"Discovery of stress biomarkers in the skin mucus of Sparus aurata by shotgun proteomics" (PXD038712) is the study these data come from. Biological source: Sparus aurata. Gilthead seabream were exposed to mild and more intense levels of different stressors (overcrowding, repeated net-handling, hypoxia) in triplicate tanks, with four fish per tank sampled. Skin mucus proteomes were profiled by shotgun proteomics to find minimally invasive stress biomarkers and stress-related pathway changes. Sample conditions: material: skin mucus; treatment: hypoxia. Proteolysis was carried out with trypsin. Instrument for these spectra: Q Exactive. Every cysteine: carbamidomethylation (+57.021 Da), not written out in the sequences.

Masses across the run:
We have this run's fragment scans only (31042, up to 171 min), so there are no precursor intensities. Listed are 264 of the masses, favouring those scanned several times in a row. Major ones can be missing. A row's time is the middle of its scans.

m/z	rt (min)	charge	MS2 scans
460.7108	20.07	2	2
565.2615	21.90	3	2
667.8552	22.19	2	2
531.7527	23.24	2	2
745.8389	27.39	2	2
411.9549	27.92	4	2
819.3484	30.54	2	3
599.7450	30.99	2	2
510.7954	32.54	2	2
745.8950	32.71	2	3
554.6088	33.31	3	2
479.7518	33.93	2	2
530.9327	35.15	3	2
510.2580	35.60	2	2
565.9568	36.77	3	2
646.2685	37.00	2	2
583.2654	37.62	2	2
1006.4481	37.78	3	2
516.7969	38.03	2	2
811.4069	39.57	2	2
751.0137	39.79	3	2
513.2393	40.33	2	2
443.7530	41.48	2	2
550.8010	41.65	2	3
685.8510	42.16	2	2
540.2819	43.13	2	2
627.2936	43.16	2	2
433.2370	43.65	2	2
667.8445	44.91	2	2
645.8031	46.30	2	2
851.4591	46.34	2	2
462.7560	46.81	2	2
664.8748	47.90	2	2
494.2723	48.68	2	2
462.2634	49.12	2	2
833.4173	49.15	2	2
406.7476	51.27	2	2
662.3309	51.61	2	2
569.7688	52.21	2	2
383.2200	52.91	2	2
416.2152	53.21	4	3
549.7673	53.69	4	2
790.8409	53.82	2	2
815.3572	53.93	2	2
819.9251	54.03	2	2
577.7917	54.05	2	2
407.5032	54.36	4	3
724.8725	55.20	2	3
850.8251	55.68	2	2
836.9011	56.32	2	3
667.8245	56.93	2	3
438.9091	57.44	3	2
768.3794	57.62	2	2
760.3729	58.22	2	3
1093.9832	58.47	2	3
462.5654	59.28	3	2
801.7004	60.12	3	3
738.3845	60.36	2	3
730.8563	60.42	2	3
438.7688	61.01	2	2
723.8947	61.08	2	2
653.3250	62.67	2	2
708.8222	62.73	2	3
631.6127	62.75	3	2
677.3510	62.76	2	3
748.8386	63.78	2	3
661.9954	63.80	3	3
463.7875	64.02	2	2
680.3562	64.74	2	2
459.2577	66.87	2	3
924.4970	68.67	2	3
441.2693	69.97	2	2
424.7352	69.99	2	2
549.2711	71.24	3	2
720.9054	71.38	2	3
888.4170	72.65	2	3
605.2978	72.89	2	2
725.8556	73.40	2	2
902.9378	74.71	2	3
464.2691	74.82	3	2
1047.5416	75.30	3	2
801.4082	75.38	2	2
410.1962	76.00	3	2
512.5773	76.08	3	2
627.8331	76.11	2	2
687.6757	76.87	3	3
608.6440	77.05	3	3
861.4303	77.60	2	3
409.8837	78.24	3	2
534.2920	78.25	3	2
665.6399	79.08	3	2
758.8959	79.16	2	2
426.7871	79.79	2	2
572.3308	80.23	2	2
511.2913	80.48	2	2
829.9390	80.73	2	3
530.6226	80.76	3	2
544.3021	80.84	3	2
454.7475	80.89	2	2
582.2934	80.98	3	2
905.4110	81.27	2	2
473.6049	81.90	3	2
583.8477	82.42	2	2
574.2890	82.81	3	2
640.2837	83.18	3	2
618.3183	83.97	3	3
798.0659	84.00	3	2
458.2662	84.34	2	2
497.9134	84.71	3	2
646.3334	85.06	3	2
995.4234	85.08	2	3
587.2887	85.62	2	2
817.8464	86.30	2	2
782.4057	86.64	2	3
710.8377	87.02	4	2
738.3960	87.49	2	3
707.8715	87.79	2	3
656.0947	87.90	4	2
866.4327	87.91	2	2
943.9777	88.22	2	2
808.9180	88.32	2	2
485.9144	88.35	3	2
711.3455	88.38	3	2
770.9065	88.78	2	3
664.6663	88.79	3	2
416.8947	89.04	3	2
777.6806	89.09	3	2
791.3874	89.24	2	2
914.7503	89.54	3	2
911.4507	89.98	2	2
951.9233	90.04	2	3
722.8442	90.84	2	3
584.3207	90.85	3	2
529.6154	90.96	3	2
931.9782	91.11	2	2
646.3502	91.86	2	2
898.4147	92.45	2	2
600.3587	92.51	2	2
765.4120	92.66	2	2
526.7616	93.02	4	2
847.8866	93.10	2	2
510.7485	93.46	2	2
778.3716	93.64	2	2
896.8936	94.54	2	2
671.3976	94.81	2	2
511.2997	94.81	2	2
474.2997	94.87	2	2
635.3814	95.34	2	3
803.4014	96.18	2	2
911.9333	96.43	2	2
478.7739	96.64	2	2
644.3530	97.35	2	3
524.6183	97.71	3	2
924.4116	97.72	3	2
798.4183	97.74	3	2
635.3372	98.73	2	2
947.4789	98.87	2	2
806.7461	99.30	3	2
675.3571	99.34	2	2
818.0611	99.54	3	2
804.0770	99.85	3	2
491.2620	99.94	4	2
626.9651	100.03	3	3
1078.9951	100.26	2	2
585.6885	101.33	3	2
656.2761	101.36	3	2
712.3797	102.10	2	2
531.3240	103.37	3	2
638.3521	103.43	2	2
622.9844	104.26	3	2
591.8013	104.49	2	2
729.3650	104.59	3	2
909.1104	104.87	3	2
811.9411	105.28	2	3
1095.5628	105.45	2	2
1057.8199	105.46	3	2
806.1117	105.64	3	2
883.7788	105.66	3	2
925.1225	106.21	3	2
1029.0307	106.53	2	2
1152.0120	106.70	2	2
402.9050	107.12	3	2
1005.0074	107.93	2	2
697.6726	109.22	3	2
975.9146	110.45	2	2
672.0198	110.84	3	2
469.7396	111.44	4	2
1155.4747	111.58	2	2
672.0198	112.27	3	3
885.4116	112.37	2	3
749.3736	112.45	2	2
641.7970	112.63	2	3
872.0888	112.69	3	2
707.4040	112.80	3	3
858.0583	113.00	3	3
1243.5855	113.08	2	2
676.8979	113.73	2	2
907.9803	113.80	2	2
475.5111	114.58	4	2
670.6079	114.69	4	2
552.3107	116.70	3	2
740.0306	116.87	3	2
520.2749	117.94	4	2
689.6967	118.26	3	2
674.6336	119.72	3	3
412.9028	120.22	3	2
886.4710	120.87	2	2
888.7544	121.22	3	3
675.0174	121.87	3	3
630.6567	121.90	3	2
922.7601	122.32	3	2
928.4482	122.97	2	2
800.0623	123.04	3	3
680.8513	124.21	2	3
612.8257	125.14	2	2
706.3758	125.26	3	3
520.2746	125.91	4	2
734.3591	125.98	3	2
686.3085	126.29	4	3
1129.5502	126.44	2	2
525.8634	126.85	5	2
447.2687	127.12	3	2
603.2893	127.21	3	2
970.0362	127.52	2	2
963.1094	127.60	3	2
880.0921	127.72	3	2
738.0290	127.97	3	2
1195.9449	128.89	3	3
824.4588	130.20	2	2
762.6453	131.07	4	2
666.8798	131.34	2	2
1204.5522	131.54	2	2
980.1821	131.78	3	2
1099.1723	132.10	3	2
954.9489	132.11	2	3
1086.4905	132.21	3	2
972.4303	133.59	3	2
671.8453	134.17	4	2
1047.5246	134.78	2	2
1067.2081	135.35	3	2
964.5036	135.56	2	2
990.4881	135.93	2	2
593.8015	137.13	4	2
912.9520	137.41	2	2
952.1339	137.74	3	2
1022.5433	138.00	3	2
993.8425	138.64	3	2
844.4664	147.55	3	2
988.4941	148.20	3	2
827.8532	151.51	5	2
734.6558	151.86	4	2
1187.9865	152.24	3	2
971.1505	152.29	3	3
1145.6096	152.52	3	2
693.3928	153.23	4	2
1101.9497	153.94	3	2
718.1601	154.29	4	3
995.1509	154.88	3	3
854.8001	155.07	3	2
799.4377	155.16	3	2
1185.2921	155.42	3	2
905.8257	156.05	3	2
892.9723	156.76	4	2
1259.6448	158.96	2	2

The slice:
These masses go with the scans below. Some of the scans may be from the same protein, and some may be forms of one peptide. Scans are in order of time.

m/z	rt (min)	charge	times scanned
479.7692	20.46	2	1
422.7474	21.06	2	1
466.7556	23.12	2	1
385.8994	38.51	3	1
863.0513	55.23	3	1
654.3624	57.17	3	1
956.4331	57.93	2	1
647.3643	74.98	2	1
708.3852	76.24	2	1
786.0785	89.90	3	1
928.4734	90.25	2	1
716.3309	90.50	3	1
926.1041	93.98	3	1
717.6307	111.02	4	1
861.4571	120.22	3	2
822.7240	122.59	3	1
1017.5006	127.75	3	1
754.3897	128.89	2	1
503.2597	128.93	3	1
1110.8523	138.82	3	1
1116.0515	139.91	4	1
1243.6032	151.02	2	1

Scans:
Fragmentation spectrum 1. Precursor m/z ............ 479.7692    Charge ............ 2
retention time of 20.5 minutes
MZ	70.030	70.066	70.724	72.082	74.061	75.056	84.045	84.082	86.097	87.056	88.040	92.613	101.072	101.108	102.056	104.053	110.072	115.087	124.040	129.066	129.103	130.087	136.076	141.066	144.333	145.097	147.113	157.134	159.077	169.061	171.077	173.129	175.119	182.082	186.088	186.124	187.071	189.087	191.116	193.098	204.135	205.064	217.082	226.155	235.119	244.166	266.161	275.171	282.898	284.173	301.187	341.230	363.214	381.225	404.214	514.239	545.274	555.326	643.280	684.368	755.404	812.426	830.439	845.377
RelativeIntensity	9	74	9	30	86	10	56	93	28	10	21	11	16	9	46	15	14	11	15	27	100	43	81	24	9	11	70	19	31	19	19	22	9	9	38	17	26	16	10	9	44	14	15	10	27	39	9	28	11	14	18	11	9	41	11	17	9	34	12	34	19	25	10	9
Top hit: AIRVDEAGK, probability 0.99
Protein: Cold inducible RNA binding protein a (cirbpa, A0A671WTP3)
Peaks accounted for: 129.103 y(1)-H2O; 84.082 imm. K-NH3; 147.113 y(1); 84.045 imm. E-H2O; 102.056 imm. E; 204.135 y(2); 130.087 y(1)-NH3; 555.326 b(5); 684.368 b(6); 72.082 imm. V; 275.171 y(3); 86.097 imm. L/I; 812.426 b(8); 88.040 imm. D; 755.404 b(7); 157.134 a(2); 186.124 y(2)-H2O; 341.230 b(3); 404.214 y(4); 101.108 imm. K

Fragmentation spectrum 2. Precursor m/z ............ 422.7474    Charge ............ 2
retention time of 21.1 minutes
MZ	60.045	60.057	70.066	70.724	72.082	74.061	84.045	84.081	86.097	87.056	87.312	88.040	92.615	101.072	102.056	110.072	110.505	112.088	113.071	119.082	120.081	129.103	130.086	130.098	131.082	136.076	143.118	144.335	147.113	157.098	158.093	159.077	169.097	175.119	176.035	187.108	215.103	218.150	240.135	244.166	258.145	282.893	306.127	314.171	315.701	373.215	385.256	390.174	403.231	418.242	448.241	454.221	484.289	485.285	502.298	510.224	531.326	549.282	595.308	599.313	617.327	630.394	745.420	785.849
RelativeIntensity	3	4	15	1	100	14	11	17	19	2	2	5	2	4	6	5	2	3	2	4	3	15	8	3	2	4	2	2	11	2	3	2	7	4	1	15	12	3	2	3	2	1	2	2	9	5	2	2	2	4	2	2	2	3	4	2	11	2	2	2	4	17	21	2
Top hit: VDVIRDK, probability 0.99
Protein: Cold inducible RNA binding protein a (cirbpa, A0A671WTP3)
Peaks accounted for: 72.082 imm. V; 745.420 y(6); 86.097 imm. L/I; 630.394 y(5); 84.081 imm. K-NH3; 129.103 y(1)-H2O; 187.108 a(2); 215.103 b(2); 531.326 y(4); 147.113 y(1); 315.701 y(5)^2; 130.086 y(1)-NH3; 373.215 y(6)^2; 88.040 imm. D; 418.242 y(3); 112.088 imm. R-NH3; 484.289 DVIR internal; 314.171 b(3)

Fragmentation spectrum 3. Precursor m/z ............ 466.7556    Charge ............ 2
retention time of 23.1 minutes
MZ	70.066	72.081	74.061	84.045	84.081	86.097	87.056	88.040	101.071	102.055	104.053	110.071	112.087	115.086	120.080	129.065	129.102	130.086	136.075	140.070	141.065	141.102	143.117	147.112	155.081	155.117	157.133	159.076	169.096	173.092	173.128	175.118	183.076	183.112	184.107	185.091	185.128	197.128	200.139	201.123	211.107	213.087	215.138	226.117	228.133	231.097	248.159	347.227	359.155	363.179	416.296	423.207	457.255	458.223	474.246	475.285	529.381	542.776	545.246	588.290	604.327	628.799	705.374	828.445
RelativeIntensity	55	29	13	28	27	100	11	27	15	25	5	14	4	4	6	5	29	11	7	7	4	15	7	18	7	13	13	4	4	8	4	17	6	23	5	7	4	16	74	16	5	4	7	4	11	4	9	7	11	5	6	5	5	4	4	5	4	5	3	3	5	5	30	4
Top hit: NITEQVTK, probability 0.99
Protein: Receptor expression-enhancing protein (zgc:101744, A0A671VCX6)
Peaks accounted for: 86.097 imm. L/I; 200.139 a(2); 705.374 y(6); 72.081 imm. V; 129.102 y(1)-H2O; 84.045 imm. E-H2O; 84.081 imm. K-NH3; 102.055 imm. E; 147.112 y(1); 101.071 imm. Q; 74.061 imm. T; 130.086 y(1)-NH3; 87.056 a(1); 359.155 TEQ internal; 228.133 b(2); 248.159 y(2); 347.227 y(3); 475.285 y(4); 604.327 y(5); 211.107 b(2)-NH3; 458.223 b(4)

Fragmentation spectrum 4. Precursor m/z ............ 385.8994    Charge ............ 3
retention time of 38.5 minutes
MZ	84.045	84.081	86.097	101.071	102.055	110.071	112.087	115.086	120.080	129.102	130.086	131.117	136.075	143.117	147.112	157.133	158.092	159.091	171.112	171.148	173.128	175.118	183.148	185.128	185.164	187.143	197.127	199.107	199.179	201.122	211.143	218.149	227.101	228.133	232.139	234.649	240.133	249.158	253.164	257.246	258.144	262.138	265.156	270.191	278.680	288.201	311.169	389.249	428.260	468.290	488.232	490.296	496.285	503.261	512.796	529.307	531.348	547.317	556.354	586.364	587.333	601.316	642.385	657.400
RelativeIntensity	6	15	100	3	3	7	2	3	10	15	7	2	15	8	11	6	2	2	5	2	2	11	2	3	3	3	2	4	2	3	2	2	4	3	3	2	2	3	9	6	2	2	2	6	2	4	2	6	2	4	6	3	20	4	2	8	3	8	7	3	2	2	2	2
Top hit: IRPEIGTTIR, probability 0.99
Protein: Synembryn (RIC8B, A0A671XRK8)
Peaks accounted for: 86.097 imm. L/I; 496.285 b(4); 175.118 y(1); 253.164 b(2)-NH3; 547.317 y(5); 529.307 y(5)-H2O; 143.117 IG-CO internal; 389.249 y(3); 84.045 imm. E-H2O; 270.191 b(2); 171.112 IG internal; 468.290 a(4); 288.201 y(2); 199.107 PE-CO internal; 227.101 PE internal; 102.055 imm. E; 490.296 y(4); 265.156 y(5)-H2O^2; 512.796 y(9)-H2O^2; 240.133 b(4)-NH3^2; 158.092 y(1)-NH3; 112.087 imm. R-NH3; 642.385 y(6)-H2O

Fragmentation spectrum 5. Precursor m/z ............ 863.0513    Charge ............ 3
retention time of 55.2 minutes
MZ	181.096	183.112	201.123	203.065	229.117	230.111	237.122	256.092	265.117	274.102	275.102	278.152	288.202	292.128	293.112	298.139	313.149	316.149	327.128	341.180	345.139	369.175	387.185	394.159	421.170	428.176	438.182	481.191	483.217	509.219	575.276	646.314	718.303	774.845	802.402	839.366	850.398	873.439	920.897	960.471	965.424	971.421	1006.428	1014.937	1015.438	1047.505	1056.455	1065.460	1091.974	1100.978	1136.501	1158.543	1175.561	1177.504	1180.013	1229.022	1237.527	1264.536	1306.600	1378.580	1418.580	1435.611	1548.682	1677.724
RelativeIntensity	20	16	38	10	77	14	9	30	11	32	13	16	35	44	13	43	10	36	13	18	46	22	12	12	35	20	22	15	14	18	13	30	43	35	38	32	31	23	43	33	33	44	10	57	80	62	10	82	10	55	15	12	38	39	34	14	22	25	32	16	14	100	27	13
Top hit: IDSAATSTYEIGNSPDDRGQACMK, probability 0.99
Protein: Low molecular weight phosphotyrosine protein phosphatase (ACP1, A0A671XJT3)
Peaks accounted for: 1435.611 y(13); 1065.460 y(19)^2; 1015.438 y(18)^2 M+1; 229.117 b(2); 1014.937 y(18)^2; 1100.978 y(20)^2; 345.139 DSAA internal; 971.421 y(17)^2; 920.897 y(16)^2; 298.139 b(3)-H2O; 718.303 y(13)^2; 1177.504 y(10); 201.123 a(2); 316.149 b(3); 774.845 y(14)^2; 1180.013 y(22)^2; 965.424 y(8); 839.366 y(15)^2; 274.102 DSA internal; 850.398 y(7); 256.092 DSA-H2O internal; 1548.682 y(14); 1264.536 y(11); 438.182 y(3); 1237.527 y(23)^2; 369.175 b(4)-H2O; 509.219 y(4); 278.152 y(2); 1378.580 y(12); 1136.501 y(21)^2; 481.191 STYE internal; 230.111 SAA internal; 483.217 y(8)^2; 1229.022 y(23)-NH3^2; 1418.580 y(13)-NH3; 275.102 YE-H2O internal; 1677.724 y(15); 293.112 YE internal; 394.159 TYE internal; 387.185 b(4); 265.117 TY internal; 1091.974 y(20)-H2O^2; 203.065 DS internal; 1006.428 y(18)-NH3^2; 1056.455 y(19)-H2O^2; 237.122 TY-CO internal

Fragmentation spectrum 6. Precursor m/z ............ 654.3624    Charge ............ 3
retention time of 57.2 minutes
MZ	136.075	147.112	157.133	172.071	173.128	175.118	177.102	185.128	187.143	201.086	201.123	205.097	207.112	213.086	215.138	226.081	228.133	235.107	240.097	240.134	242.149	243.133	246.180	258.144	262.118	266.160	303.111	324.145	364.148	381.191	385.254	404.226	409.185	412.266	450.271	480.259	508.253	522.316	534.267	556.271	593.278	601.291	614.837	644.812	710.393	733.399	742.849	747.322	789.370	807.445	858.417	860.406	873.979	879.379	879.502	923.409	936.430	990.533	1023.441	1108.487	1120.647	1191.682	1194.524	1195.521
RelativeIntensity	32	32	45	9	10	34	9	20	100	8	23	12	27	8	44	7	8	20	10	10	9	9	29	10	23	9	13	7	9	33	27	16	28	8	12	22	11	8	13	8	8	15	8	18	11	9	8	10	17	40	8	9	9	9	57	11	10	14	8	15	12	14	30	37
Top hit: TLAEQNLALQPQLEHKK, probability 0.90
Protein: VPS37B subunit of ESCRT-I b (VPS37B, A0A671W6T6)
Peaks accounted for: 187.143 a(2); 879.502 y(7); 215.138 b(2); 147.112 y(1); 990.533 y(8)-NH3; 1191.682 y(10); 1120.647 y(9); 508.253 QLEH internal; 733.399 PQLEHK internal; 873.979 y(15)^2; 412.266 y(3)
Likely co-fragmented peptide: AYELCKEEMPSTHPIR [z=3] - 175.118 y(1); 235.107 b(2); 364.148 b(3); 385.254 y(3); 522.316 y(4); 710.393 y(6); 807.445 y(7); 1023.441 b(8)

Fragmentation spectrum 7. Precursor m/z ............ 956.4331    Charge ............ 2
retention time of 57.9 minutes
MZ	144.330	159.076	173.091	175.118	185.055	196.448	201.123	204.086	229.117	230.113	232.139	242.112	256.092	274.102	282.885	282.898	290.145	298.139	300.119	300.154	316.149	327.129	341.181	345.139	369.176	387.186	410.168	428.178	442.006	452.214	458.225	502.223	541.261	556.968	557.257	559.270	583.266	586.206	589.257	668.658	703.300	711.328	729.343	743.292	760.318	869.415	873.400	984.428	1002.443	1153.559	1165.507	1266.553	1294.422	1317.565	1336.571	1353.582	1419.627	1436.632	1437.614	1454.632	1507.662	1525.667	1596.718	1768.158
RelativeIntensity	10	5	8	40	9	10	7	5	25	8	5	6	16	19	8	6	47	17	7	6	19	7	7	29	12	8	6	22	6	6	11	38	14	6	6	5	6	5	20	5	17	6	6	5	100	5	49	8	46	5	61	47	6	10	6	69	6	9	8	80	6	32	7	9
Relative to scan 5, the neutral mass is about 675.28 Da lighter. The peaks in common include scan 5's b(2), b(3) and b(4). Moved by the same mass: scan 5's y(7) to 175.118 (y(1) here), y(8) to 290.145 (y(2) here), y(10) to 502.223 (y(4) here), y(11) to 589.257 (y(5) here), y(12) to 703.300 (y(6) here).
Top hit: IDSAATSTYEIGNSPDDR, probability 0.99
Protein: Low molecular weight phosphotyrosine protein phosphatase (ACP1, A0A671XJT3)
Peaks accounted for: 760.318 y(7); 1454.632 y(13); 1353.582 y(12); 1165.507 y(10); 873.400 y(8); 1266.553 y(11); 290.145 y(2); 1002.443 y(9); 175.118 y(1); 502.223 y(4); 1525.667 y(14); 345.139 DSAA internal; 229.117 b(2); 589.257 y(5); 316.149 b(3); 274.102 DSA internal; 298.139 b(3)-H2O; 703.300 y(6); 256.092 DSA-H2O internal; 541.261 b(6)-H2O; 369.176 b(4)-H2O; 458.225 b(5); 1436.632 y(13)-H2O; 230.113 SAA internal; 173.091 AT internal; 1437.614 y(13)-NH3; 387.186 b(4); 984.428 y(9)-H2O; 1596.718 y(15); 300.119 SPD internal; 201.123 a(2); 729.343 b(8)-H2O; 1336.571 y(12)-NH3; 300.154 EIG internal; 559.270 b(6); 743.292 y(7)-NH3; 159.076 SA internal

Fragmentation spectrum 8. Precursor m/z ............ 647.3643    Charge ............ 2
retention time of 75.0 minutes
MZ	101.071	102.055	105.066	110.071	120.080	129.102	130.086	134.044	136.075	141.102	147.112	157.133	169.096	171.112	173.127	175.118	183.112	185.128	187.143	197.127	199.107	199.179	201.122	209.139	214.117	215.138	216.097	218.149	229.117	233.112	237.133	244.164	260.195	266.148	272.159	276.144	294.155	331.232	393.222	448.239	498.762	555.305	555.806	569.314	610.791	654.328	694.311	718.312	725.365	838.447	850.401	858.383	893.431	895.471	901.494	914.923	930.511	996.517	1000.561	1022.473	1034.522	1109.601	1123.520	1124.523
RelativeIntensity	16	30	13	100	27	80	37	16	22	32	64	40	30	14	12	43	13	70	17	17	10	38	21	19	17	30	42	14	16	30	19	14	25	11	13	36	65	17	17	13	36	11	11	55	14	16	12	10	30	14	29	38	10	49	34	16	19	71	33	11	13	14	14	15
Top hit: GVHVDDINLALK, probability 0.99
Protein: Interferon-induced protein 44-like (LOC115574114, A0A671TXC7)
Peaks accounted for: 110.071 imm. H; 129.102 a(2); 294.155 b(3); 147.112 y(1); 569.314 y(10)^2; 130.086 y(1)-NH3; 276.144 b(3)-H2O; 901.494 y(8); 1000.561 y(9); 850.401 b(8); 260.195 y(2); 331.232 y(3); 393.222 b(4); 1034.522 b(10)

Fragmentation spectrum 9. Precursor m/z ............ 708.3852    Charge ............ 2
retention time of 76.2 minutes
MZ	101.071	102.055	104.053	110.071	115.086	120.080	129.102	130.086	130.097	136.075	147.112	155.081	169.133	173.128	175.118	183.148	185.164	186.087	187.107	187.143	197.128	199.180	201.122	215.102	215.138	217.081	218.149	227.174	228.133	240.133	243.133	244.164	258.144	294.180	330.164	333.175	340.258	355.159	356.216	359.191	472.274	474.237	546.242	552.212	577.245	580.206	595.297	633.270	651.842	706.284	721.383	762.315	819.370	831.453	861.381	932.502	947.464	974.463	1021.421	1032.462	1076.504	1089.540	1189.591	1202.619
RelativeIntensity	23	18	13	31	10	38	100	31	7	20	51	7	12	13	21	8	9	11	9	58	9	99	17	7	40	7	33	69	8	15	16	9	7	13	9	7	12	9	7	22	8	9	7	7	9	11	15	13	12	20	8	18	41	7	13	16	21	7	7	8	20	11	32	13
Top hit: LILEKLEEDDAK, probability 0.99
Protein: N-myc-interactor-like (nmi, A0A671VCG4)
Peaks accounted for: 129.102 y(1)-H2O; 199.180 a(2); 227.174 b(2); 147.112 y(1); 819.370 y(7); 218.149 y(2); 1189.591 y(10); 130.086 y(1)-NH3; 947.464 y(8); 706.284 y(6); 1076.504 y(9); 102.055 imm. E; 201.122 y(2)-NH3; 243.133 LE internal; 240.133 EK-H2O internal; 595.297 y(10)^2; 651.842 y(11)^2; 340.258 b(3); 577.245 y(5); 474.237 y(8)^2; 333.175 y(3); 356.216 ILE internal; 258.144 EK internal
Likely co-fragmented peptide: TILSSQTVDIPDK [z=2] - 215.138 b(2); 359.191 y(3); 472.274 y(4); 1089.540 y(10); 1202.619 y(11)

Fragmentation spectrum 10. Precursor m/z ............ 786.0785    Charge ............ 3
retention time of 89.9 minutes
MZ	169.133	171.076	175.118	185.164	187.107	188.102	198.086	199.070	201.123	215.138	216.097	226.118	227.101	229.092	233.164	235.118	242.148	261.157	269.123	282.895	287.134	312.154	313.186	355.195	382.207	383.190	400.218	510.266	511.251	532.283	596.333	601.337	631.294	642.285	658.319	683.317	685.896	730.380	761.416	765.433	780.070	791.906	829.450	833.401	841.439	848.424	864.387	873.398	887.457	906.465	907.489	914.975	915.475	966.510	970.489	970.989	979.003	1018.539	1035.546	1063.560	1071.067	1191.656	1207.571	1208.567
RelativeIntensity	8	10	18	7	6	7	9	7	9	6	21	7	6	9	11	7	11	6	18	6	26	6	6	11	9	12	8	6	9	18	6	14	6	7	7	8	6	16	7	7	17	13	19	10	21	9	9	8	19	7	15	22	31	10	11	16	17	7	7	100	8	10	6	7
Top hit: QSALQFVNNYKPHVEGQQIR, probability 0.99
Protein: a variant or close relative of Interferon-induced protein 44-like (LOC115574114, A0A671TXC7)
Peaks accounted for: 1063.560 y(9); 915.475 y(15)^2 M+1; 287.134 b(3); 914.975 y(15)^2; 216.097 b(2); 841.439 y(14)^2; 829.450 y(7); 175.118 y(1); 269.123 b(3)-H2O; 532.283 y(9)^2; 780.070 p-H2O^3; 979.003 y(16)^2; 730.380 y(6); 970.989 b(17)^2; 601.337 y(5); 791.906 y(13)^2; 383.190 b(4)-NH3; 242.148 LQ internal; 970.489 y(16)-NH3^2; 1191.656 y(10); 966.510 y(8); 229.092 NN internal; 198.086 b(2)-H2O; 511.251 b(5)-NH3; 382.207 b(4)-H2O; 1071.067 y(18)^2; 400.218 b(4); 188.102 a(2); 1035.546 y(17)^2; 658.319 b(6)-NH3; 199.070 b(2)-NH3; 906.465 y(15)-NH3^2; 235.118 PH internal; 596.333 y(10)^2; 510.266 b(5)-H2O; 313.186 ALQ internal

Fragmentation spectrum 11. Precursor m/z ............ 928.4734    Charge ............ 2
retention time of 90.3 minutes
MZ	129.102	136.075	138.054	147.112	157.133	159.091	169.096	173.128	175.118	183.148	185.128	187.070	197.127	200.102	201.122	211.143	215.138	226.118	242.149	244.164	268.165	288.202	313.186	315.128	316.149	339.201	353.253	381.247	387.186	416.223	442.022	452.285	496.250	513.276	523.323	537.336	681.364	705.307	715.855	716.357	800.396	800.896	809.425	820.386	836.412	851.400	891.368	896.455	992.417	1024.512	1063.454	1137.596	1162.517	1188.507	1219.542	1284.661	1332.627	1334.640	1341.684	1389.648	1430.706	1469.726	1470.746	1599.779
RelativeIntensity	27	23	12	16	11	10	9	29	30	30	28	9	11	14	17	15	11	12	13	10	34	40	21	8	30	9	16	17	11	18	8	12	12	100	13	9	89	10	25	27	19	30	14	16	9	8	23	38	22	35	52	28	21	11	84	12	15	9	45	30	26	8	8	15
Top hit: SLDAQGFLQSQPAPPGSR, probability 0.90
Protein: Protein misato homolog 1 (MSTO1, A0A671Z347)
Peaks accounted for: 513.276 y(5); 681.364 y(7); 1341.684 y(13); 896.455 y(9); 1024.512 y(10); 316.149 b(3); 175.118 y(1); 173.128 a(2); 1137.596 y(11); 416.223 y(4); 201.122 b(2); 809.425 y(8); 1284.661 y(12); 496.250 y(5)-NH3; 387.186 b(4); 315.128 DAQ internal

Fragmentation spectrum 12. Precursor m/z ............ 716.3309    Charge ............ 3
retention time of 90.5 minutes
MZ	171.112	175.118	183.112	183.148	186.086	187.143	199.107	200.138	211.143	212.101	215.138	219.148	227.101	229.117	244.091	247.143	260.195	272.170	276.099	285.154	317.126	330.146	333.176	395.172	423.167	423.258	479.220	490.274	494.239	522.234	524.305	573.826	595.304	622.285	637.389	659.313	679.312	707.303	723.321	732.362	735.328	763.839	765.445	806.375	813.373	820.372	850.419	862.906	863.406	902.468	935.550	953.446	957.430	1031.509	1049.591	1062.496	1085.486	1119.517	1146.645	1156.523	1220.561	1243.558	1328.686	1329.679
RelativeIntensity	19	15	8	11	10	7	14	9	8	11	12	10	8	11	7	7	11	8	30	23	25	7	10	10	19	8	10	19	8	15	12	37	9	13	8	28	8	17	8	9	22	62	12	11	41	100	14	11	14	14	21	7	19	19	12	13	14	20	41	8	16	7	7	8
Top hit: SGMFVVGPESAGAHPGPACYR, probability 0.99
Protein: 5-oxoprolinase, ATP-hydrolysing (OPLAH, A0A671WEW8)
Peaks accounted for: 820.372 y(7); 763.839 y(15)^2; 813.373 y(16)^2; 276.099 b(3); 735.328 y(14)^2; 1119.517 b(12); 957.430 y(8); 423.167 b(4); 175.118 y(1); 522.234 b(5); 863.406 y(17)^2 M+1; 199.107 PE-CO internal; 1085.486 y(10); 622.285 y(12)^2; 862.906 y(17)^2; 395.172 a(4); 219.148 FV-CO internal; 479.220 y(8)^2; 227.101 PE internal; 494.239 a(5); 723.321 y(6); 1156.523 y(11); 1243.558 y(12); 247.143 FV internal
Likely co-fragmented peptide: IGNPNGLQITYLK [z=2] - 171.112 b(2); 260.195 y(2); 285.154 b(3); 423.258 y(3); 524.305 y(4); 637.389 y(5); 765.445 y(6); 935.550 y(8); 1049.591 y(9); 1146.645 y(10)

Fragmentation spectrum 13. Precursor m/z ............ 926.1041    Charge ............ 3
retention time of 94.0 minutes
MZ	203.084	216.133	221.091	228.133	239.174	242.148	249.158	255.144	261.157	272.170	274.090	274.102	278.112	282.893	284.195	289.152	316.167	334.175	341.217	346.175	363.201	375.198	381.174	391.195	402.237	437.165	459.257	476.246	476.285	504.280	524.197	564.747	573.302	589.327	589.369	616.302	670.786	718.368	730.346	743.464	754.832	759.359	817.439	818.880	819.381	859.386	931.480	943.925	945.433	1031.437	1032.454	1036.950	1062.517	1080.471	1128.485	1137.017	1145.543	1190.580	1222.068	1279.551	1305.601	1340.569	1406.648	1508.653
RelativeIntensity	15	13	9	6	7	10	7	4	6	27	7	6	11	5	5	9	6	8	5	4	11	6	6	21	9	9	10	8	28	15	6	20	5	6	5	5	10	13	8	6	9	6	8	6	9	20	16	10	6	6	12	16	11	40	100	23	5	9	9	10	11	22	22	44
Top hit: LGYGLLSGEYSKPAPDPGDENGASEPR, probability 0.99
Protein: Ubiquitin carboxyl-terminal hydrolase (USP5, A0A671YFJ7)
Peaks accounted for: 1128.485 y(11); 1508.653 y(15); 1080.471 y(21)^2; 476.285 a(5); 272.170 y(2); 1137.017 y(22)^2; 1340.569 y(13); 391.195 b(4); 859.386 y(8); 564.747 y(11)^2; 1036.950 y(20)^2; 504.280 b(5); 216.133 SK internal; 278.112 GYG internal; 363.201 a(4); 670.786 y(13)^2; 943.925 y(18)^2; 437.165 SGEY internal; 1222.068 y(24)^2; 819.381 y(16)^2 M+1; 221.091 GY internal; 754.832 y(15)^2; 730.346 y(7); 334.175 b(3); 316.167 b(3)-H2O; 1031.437 y(10); 381.174 PAPD internal; 818.880 y(16)^2; 274.102 SGE internal; 616.302 y(6); 284.195 GLL internal; 255.144 y(2)-NH3
Likely co-fragmented peptide: AMLQTDQMNVELTAER [z=2] - 203.084 b(2); 375.198 y(3); 476.246 y(4); 589.327 y(5); 718.368 y(6); 817.439 y(7); 931.480 y(8); 1062.517 y(9); 1190.580 y(10); 1305.601 y(11); 1406.648 y(12)

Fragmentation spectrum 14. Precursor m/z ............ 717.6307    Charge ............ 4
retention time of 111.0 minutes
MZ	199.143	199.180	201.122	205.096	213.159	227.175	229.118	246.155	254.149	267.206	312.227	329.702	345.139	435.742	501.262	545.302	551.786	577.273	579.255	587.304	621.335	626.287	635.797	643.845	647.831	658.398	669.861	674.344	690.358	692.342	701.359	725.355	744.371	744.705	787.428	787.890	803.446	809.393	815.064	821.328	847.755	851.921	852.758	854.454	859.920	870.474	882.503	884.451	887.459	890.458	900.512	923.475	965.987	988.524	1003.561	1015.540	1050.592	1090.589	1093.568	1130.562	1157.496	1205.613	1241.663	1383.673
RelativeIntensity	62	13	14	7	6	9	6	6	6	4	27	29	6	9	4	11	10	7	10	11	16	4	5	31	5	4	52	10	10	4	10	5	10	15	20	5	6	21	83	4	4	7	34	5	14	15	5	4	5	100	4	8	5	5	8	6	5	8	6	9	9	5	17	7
Top hit: VVILPDRQEVTSEDLATMPDVVRER, probability 0.99
Protein: Ubiquitin carboxyl-terminal hydrolase (USP5, A0A671YFJ7)
Peaks accounted for: 890.458 y(23)^3; 815.064 y(21)^3; 199.143 b(2); 852.758 y(22)^3; 643.845 y(11)^2; 329.702 y(5)^2; 312.227 b(3); 809.393 y(14)^2; 870.474 y(7); 744.705 y(19)^3 M+1; 201.122 VT internal; 859.920 y(15)^2; 199.180 IL-CO internal; 587.304 y(10)^2; 701.359 y(12)^2; 551.786 y(9)^2; 744.371 y(19)^3; 435.742 y(7)^2; 227.175 IL internal; 923.475 y(24)^3; 229.118 EV internal; 213.159 VI internal; 725.355 PDRQEV internal; 1050.592 b(9); 501.262 y(8)^2; 626.287 PDRQE internal; 658.398 y(5); 692.342 y(18)^3

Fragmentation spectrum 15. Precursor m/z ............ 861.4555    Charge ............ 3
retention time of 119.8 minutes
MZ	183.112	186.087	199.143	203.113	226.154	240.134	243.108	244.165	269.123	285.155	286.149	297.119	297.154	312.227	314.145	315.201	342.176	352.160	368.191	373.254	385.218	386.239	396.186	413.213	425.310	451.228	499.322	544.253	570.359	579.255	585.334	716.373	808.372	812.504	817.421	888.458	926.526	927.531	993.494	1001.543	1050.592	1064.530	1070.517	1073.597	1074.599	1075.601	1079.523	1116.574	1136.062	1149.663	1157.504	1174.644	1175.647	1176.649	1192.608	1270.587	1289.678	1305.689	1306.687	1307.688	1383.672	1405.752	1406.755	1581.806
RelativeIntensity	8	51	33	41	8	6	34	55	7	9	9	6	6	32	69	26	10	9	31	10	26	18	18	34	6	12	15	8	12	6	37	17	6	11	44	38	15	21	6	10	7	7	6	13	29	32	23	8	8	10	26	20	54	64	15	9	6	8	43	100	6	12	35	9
Relative to scan 14, this peptide measures about 285.15 Da lighter. Recurring here: scan 14's b(2), b(3) and b(9). Shifted by that mass: that scan's y(5) to 373.254 (y(3) here), y(7) to 585.334 (y(5) here).
Top hit: VVILPDRQEVTSEDLATMPDVVR, probability 0.99
Protein: Ubiquitin carboxyl-terminal hydrolase (USP5, A0A671YFJ7)
Peaks accounted for: 817.421 y(7); 888.458 y(8); 585.334 y(5); 199.143 b(2); 312.227 b(3); 1079.523 y(19)^2; 716.373 y(6); 1192.608 y(21)^2; 1001.543 y(9); 1149.663 b(10); 373.254 y(3); 1581.806 b(14); 1116.574 y(10); 1136.062 y(20)^2; 1050.592 b(9); 425.310 b(4); 1070.517 y(19)-H2O^2

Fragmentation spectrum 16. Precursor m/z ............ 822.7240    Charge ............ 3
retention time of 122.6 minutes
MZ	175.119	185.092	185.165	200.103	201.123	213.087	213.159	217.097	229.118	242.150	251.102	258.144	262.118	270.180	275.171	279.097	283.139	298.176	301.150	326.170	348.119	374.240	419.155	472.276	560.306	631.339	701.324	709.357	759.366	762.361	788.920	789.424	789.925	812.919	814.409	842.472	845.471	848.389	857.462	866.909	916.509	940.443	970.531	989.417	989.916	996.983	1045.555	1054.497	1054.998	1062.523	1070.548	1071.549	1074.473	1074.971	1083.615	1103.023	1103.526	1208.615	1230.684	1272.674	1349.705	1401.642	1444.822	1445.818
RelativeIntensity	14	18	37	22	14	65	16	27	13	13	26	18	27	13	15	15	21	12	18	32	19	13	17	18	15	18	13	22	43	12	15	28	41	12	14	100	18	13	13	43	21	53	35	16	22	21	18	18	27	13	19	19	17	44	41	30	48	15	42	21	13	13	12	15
Top hit: FNPDIFSPGVRFPDDSADDVQK, probability 0.90
Protein: Clustered mitochondria protein homolog (CLUH, A0A671XM97)
Peaks accounted for: 940.443 y(17)^2; 1103.526 y(20)^2 M+1; 866.909 y(16)^2; 1103.023 y(20)^2; 1054.998 y(19)^2 M+1; 262.118 b(2); 996.983 y(18)^2; 258.144 y(2)-NH3; 1054.497 y(19)^2; 275.171 y(2); 374.240 y(3); 762.361 y(7)

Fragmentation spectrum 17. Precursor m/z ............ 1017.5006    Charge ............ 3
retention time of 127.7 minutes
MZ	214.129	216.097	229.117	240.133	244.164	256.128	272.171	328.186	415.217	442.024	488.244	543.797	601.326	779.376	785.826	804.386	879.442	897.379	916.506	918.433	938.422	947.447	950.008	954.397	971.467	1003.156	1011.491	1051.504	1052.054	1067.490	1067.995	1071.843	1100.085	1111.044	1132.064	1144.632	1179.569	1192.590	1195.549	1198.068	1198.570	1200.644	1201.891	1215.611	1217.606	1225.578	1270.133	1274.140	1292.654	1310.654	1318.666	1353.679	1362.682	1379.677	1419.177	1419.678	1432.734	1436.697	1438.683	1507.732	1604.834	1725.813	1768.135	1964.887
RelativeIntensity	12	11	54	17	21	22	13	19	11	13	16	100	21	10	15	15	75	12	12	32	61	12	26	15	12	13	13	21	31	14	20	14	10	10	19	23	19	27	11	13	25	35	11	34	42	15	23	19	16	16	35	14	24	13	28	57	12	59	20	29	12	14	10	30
Top hit: GRPITMFIPSDVENYEDVRTELPSER, probability 0.90
Protein: Echinoderm microtubule-associated protein-like 4 (LOC115597163, A0A671XS99)
Peaks accounted for: 543.797 y(9)^2; 1419.678 y(24)^2 M+1; 1215.611 b(11); 918.433 y(15)^2; 1964.887 b(17); 1419.177 y(24)^2; 1198.570 b(11)-NH3; 601.326 y(5); 1067.995 y(18)^2; 1438.683 b(25)^2; 488.244 y(4); 1225.578 b(21)^2; 804.386 y(13)^2; 1198.068 y(20)^2; 1011.491 p-H2O^3; 916.506 b(8); 214.129 b(2); 779.376 b(14)^2

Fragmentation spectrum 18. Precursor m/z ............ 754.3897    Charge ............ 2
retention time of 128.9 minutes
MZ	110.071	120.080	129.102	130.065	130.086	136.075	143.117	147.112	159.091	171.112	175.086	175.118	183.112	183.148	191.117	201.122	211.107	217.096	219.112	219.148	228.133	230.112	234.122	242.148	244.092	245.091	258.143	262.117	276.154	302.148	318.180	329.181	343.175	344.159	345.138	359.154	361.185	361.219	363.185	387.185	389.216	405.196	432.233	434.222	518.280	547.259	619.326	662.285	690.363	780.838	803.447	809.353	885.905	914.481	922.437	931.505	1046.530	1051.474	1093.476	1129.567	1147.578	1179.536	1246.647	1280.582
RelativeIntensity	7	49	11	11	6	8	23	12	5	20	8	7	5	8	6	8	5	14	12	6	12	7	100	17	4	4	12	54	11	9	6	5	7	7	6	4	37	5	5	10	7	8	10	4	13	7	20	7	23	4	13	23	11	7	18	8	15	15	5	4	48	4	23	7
Top hit: NFVTDQLATLEEK, probability 0.90
Protein: Receptor expression-enhancing protein (zgc:101744, A0A671VCX6)
Peaks accounted for: 234.122 a(2); 262.117 b(2); 120.080 imm. F; 1147.578 y(10); 361.185 b(3); 690.363 y(6); 1246.647 y(11); 619.326 y(5); 1046.530 y(9); 803.447 y(7); 518.280 y(4); 147.112 y(1); 258.143 y(2)-H2O; 276.154 y(2); 129.102 y(1)-H2O; 387.185 y(3)-H2O; 931.505 y(8); 405.196 y(3); 201.122 VT internal; 344.159 b(3)-NH3; 343.175 b(3)-H2O; 914.481 y(8)-NH3; 130.086 y(1)-NH3; 345.138 TDQ internal; 183.112 VT-H2O internal; 245.091 b(2)-NH3; 244.092 DQ internal; 1129.567 y(10)-H2O
Likely co-fragmented peptide: AVAFVPISGWHGDNMLEASEK [z=3] - 171.112 b(2); 242.148 b(3); 363.185 y(3); 389.216 b(4); 434.222 y(4); 1093.476 y(10)

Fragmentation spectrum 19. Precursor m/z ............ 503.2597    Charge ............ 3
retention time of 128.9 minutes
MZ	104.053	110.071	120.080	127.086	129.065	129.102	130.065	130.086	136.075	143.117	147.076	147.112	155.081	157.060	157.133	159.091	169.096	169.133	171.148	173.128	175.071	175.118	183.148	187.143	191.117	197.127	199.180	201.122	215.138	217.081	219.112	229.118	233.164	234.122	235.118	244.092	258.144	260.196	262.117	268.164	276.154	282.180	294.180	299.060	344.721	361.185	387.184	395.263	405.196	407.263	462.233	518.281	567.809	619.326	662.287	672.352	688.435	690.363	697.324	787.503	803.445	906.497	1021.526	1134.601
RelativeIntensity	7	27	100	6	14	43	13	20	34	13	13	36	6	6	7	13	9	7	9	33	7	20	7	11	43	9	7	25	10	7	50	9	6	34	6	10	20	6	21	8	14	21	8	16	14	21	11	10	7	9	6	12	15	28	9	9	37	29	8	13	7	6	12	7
Same neutral mass as scan 18, in a different charge state and at about the same time. The peaks in common include scan 18's b(3), y(1), y(2), y(3), y(4), y(5), y(6) and y(7).
Top hit: NFVTDQLATLEEK, probability 0.99
Protein: Receptor expression-enhancing protein (zgc:101744, A0A671VCX6)
Peaks accounted for: 120.080 imm. F; 129.102 y(1)-H2O; 147.112 y(1); 234.122 a(2); 690.363 y(6); 619.326 y(5); 262.117 b(2); 361.185 b(3); 258.144 y(2)-H2O; 130.086 y(1)-NH3; 276.154 y(2); 518.281 y(4); 387.184 y(3)-H2O; 672.352 y(6)-H2O; 803.445 y(7); 405.196 y(3); 462.233 b(4)

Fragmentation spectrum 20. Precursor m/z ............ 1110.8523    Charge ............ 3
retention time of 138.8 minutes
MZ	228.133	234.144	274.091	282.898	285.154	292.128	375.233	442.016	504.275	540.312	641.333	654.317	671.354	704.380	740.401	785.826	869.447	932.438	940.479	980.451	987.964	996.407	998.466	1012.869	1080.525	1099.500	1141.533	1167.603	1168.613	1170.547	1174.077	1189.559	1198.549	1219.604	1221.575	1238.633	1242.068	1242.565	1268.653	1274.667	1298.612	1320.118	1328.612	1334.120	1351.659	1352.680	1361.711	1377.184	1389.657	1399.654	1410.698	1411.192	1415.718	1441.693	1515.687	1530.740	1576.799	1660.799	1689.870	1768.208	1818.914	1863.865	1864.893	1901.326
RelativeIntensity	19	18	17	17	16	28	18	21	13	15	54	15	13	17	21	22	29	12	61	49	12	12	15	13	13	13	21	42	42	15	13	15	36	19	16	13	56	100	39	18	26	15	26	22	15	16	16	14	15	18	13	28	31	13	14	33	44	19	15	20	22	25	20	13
Top hit: no reliable match

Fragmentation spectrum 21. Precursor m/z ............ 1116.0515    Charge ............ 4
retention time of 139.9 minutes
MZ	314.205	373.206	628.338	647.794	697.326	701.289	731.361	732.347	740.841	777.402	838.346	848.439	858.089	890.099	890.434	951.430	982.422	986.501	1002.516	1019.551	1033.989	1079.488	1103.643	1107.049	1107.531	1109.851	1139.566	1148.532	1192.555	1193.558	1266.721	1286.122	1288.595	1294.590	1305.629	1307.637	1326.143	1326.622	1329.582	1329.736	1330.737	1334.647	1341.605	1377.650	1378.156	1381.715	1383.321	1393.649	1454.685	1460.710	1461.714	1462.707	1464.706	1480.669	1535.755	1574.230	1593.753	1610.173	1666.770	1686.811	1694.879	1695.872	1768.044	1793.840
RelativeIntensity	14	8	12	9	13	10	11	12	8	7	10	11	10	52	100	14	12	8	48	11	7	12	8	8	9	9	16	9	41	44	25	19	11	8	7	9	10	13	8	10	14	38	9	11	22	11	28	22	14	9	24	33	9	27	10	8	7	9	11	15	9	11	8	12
Top hit: SLLPSDCQIHLQSQVSPPNMEEYLSNIQLHPQTSSQLNK, probability 0.60; else anything else, probability 0.40
Protein: Mini-chromosome maintenance complex-binding protein (MCMBP, A0A671XTQ0), if the peptide is right
Peaks accounted for: 890.434 y(23)^3 M+1; 890.099 y(23)^3; 1002.516 y(9); 1334.647 y(23)^2; 1462.707 b(13)-NH3; 1383.321 y(36)^3; 1461.714 b(13)-H2O; 1378.156 y(24)^2; 1286.122 y(22)^2; 1139.566 y(10); 314.205 b(3); 731.361 b(13)-H2O^2; 1695.872 y(15) M+1; 701.289 PSDCQI internal; 1326.143 y(23)-NH3^2; 1694.879 y(15); 777.402 y(7)

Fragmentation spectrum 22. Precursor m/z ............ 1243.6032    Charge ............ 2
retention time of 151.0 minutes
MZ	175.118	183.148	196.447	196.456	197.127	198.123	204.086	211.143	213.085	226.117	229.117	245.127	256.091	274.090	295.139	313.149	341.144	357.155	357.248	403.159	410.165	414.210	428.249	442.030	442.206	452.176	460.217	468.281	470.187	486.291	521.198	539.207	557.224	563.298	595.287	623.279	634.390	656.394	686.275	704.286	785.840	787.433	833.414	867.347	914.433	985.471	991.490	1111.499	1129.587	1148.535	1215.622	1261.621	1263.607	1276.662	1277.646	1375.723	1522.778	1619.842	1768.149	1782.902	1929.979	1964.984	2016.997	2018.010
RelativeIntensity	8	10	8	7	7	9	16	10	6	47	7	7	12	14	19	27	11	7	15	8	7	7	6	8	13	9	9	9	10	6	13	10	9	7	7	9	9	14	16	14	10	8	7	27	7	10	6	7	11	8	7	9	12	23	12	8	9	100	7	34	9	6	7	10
Top hit: EDPQSFYPFVFNDIMGLEPIK, probability 0.99
Protein: Interferon-induced protein 44-like (LOC115574114, A0A671TXC7)
Peaks accounted for: 1619.842 y(14); 226.117 PQ internal; 1782.902 y(15); 867.347 b(7); 313.149 PQS internal; 1276.662 y(11); 295.139 PQS-H2O internal; 686.275 b(6)-H2O; 357.248 y(3); 704.286 b(6); 656.394 y(6); 341.144 DPQ internal; 1129.587 y(10); 539.207 b(5)-H2O; 2018.010 y(17) M+1; 183.148 PI-CO internal; 211.143 PI internal; 470.187 b(4); 198.123 PQ-CO internal; 623.279 PQSFY internal; 460.217 PQSF internal; 468.281 y(4)-H2O; 1522.778 y(13); 557.224 b(5); 1929.979 y(16); 452.176 b(4)-H2O; 787.433 y(7); 1375.723 y(12); 229.117 DI internal; 2016.997 y(17); 245.127 PF internal; 486.291 y(4); 213.085 DP internal

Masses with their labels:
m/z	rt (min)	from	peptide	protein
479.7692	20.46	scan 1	AIRVDEAGK	cirbpa
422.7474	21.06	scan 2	VDVIRDK	cirbpa
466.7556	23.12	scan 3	NITEQVTK	Receptor expression-enhancing protein (A0A671VCX6)
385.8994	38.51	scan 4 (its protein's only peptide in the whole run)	IRPEIGTTIR	RIC8B (rests on one peptide)
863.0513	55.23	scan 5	IDSAATSTYEIGNSPDDRGQACMK	ACP1
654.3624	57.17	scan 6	TLAEQNLALQPQLEHKK	VPS37B
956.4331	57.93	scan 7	IDSAATSTYEIGNSPDDR	ACP1
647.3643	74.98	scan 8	GVHVDDINLALK	Interferon-induced protein 44-like (A0A671TXC7)
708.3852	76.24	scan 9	LILEKLEEDDAK	nmi
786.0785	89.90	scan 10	QSALQFVNNYKPHVEGQQIR	a variant or close relative of Interferon-induced protein 44-like (A0A671TXC7)
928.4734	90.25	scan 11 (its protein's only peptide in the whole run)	SLDAQGFLQSQPAPPGSR	MSTO1 (rests on one peptide)
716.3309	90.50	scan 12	SGMFVVGPESAGAHPGPACYR	OPLAH
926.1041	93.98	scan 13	LGYGLLSGEYSKPAPDPGDENGASEPR	USP5
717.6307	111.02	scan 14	VVILPDRQEVTSEDLATMPDVVRER	USP5
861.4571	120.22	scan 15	VVILPDRQEVTSEDLATMPDVVR	USP5
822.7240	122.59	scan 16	FNPDIFSPGVRFPDDSADDVQK	CLUH
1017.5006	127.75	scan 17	GRPITMFIPSDVENYEDVRTELPSER	Echinoderm microtubule-associated protein-like 4 (A0A671XS99)
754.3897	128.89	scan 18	NFVTDQLATLEEK	Receptor expression-enhancing protein (A0A671VCX6)
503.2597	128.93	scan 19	NFVTDQLATLEEK	Receptor expression-enhancing protein (A0A671VCX6)
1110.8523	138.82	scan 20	unlabelled	-
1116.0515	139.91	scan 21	SLLPSDCQIHLQSQVSPPNMEEYLSNIQLHPQTSSQLNK (uncertain)	MCMBP, if the peptide is right
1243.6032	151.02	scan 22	EDPQSFYPFVFNDIMGLEPIK	Interferon-induced protein 44-like (A0A671TXC7)

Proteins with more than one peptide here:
- Scans 1 and 2: 2 peptides of Cold inducible RNA binding protein a (cirbpa, A0A671WTP3). These scans cover residues 34-40 and 75-83 of its 182 residues.
- Scans 3, 18 and 19: 2 peptides of Receptor expression-enhancing protein (zgc:101744, A0A671VCX6). These scans cover residues 16-28 and 164-171 of its 184 residues.
- Scans 5 and 7: 2 peptides of Low molecular weight phosphotyrosine protein phosphatase (ACP1, A0A671XJT3). These scans cover residues 42-65 of its 196 residues.
- Scans 8, 10 and 22: 3 peptides of Interferon-induced protein 44-like (LOC115574114, A0A671TXC7) or of its close relatives.
- Scans 13, 14 and 15: 3 peptides of Ubiquitin carboxyl-terminal hydrolase (USP5, A0A671YFJ7). These scans cover residues 119-143 and 377-403 of its 847 residues.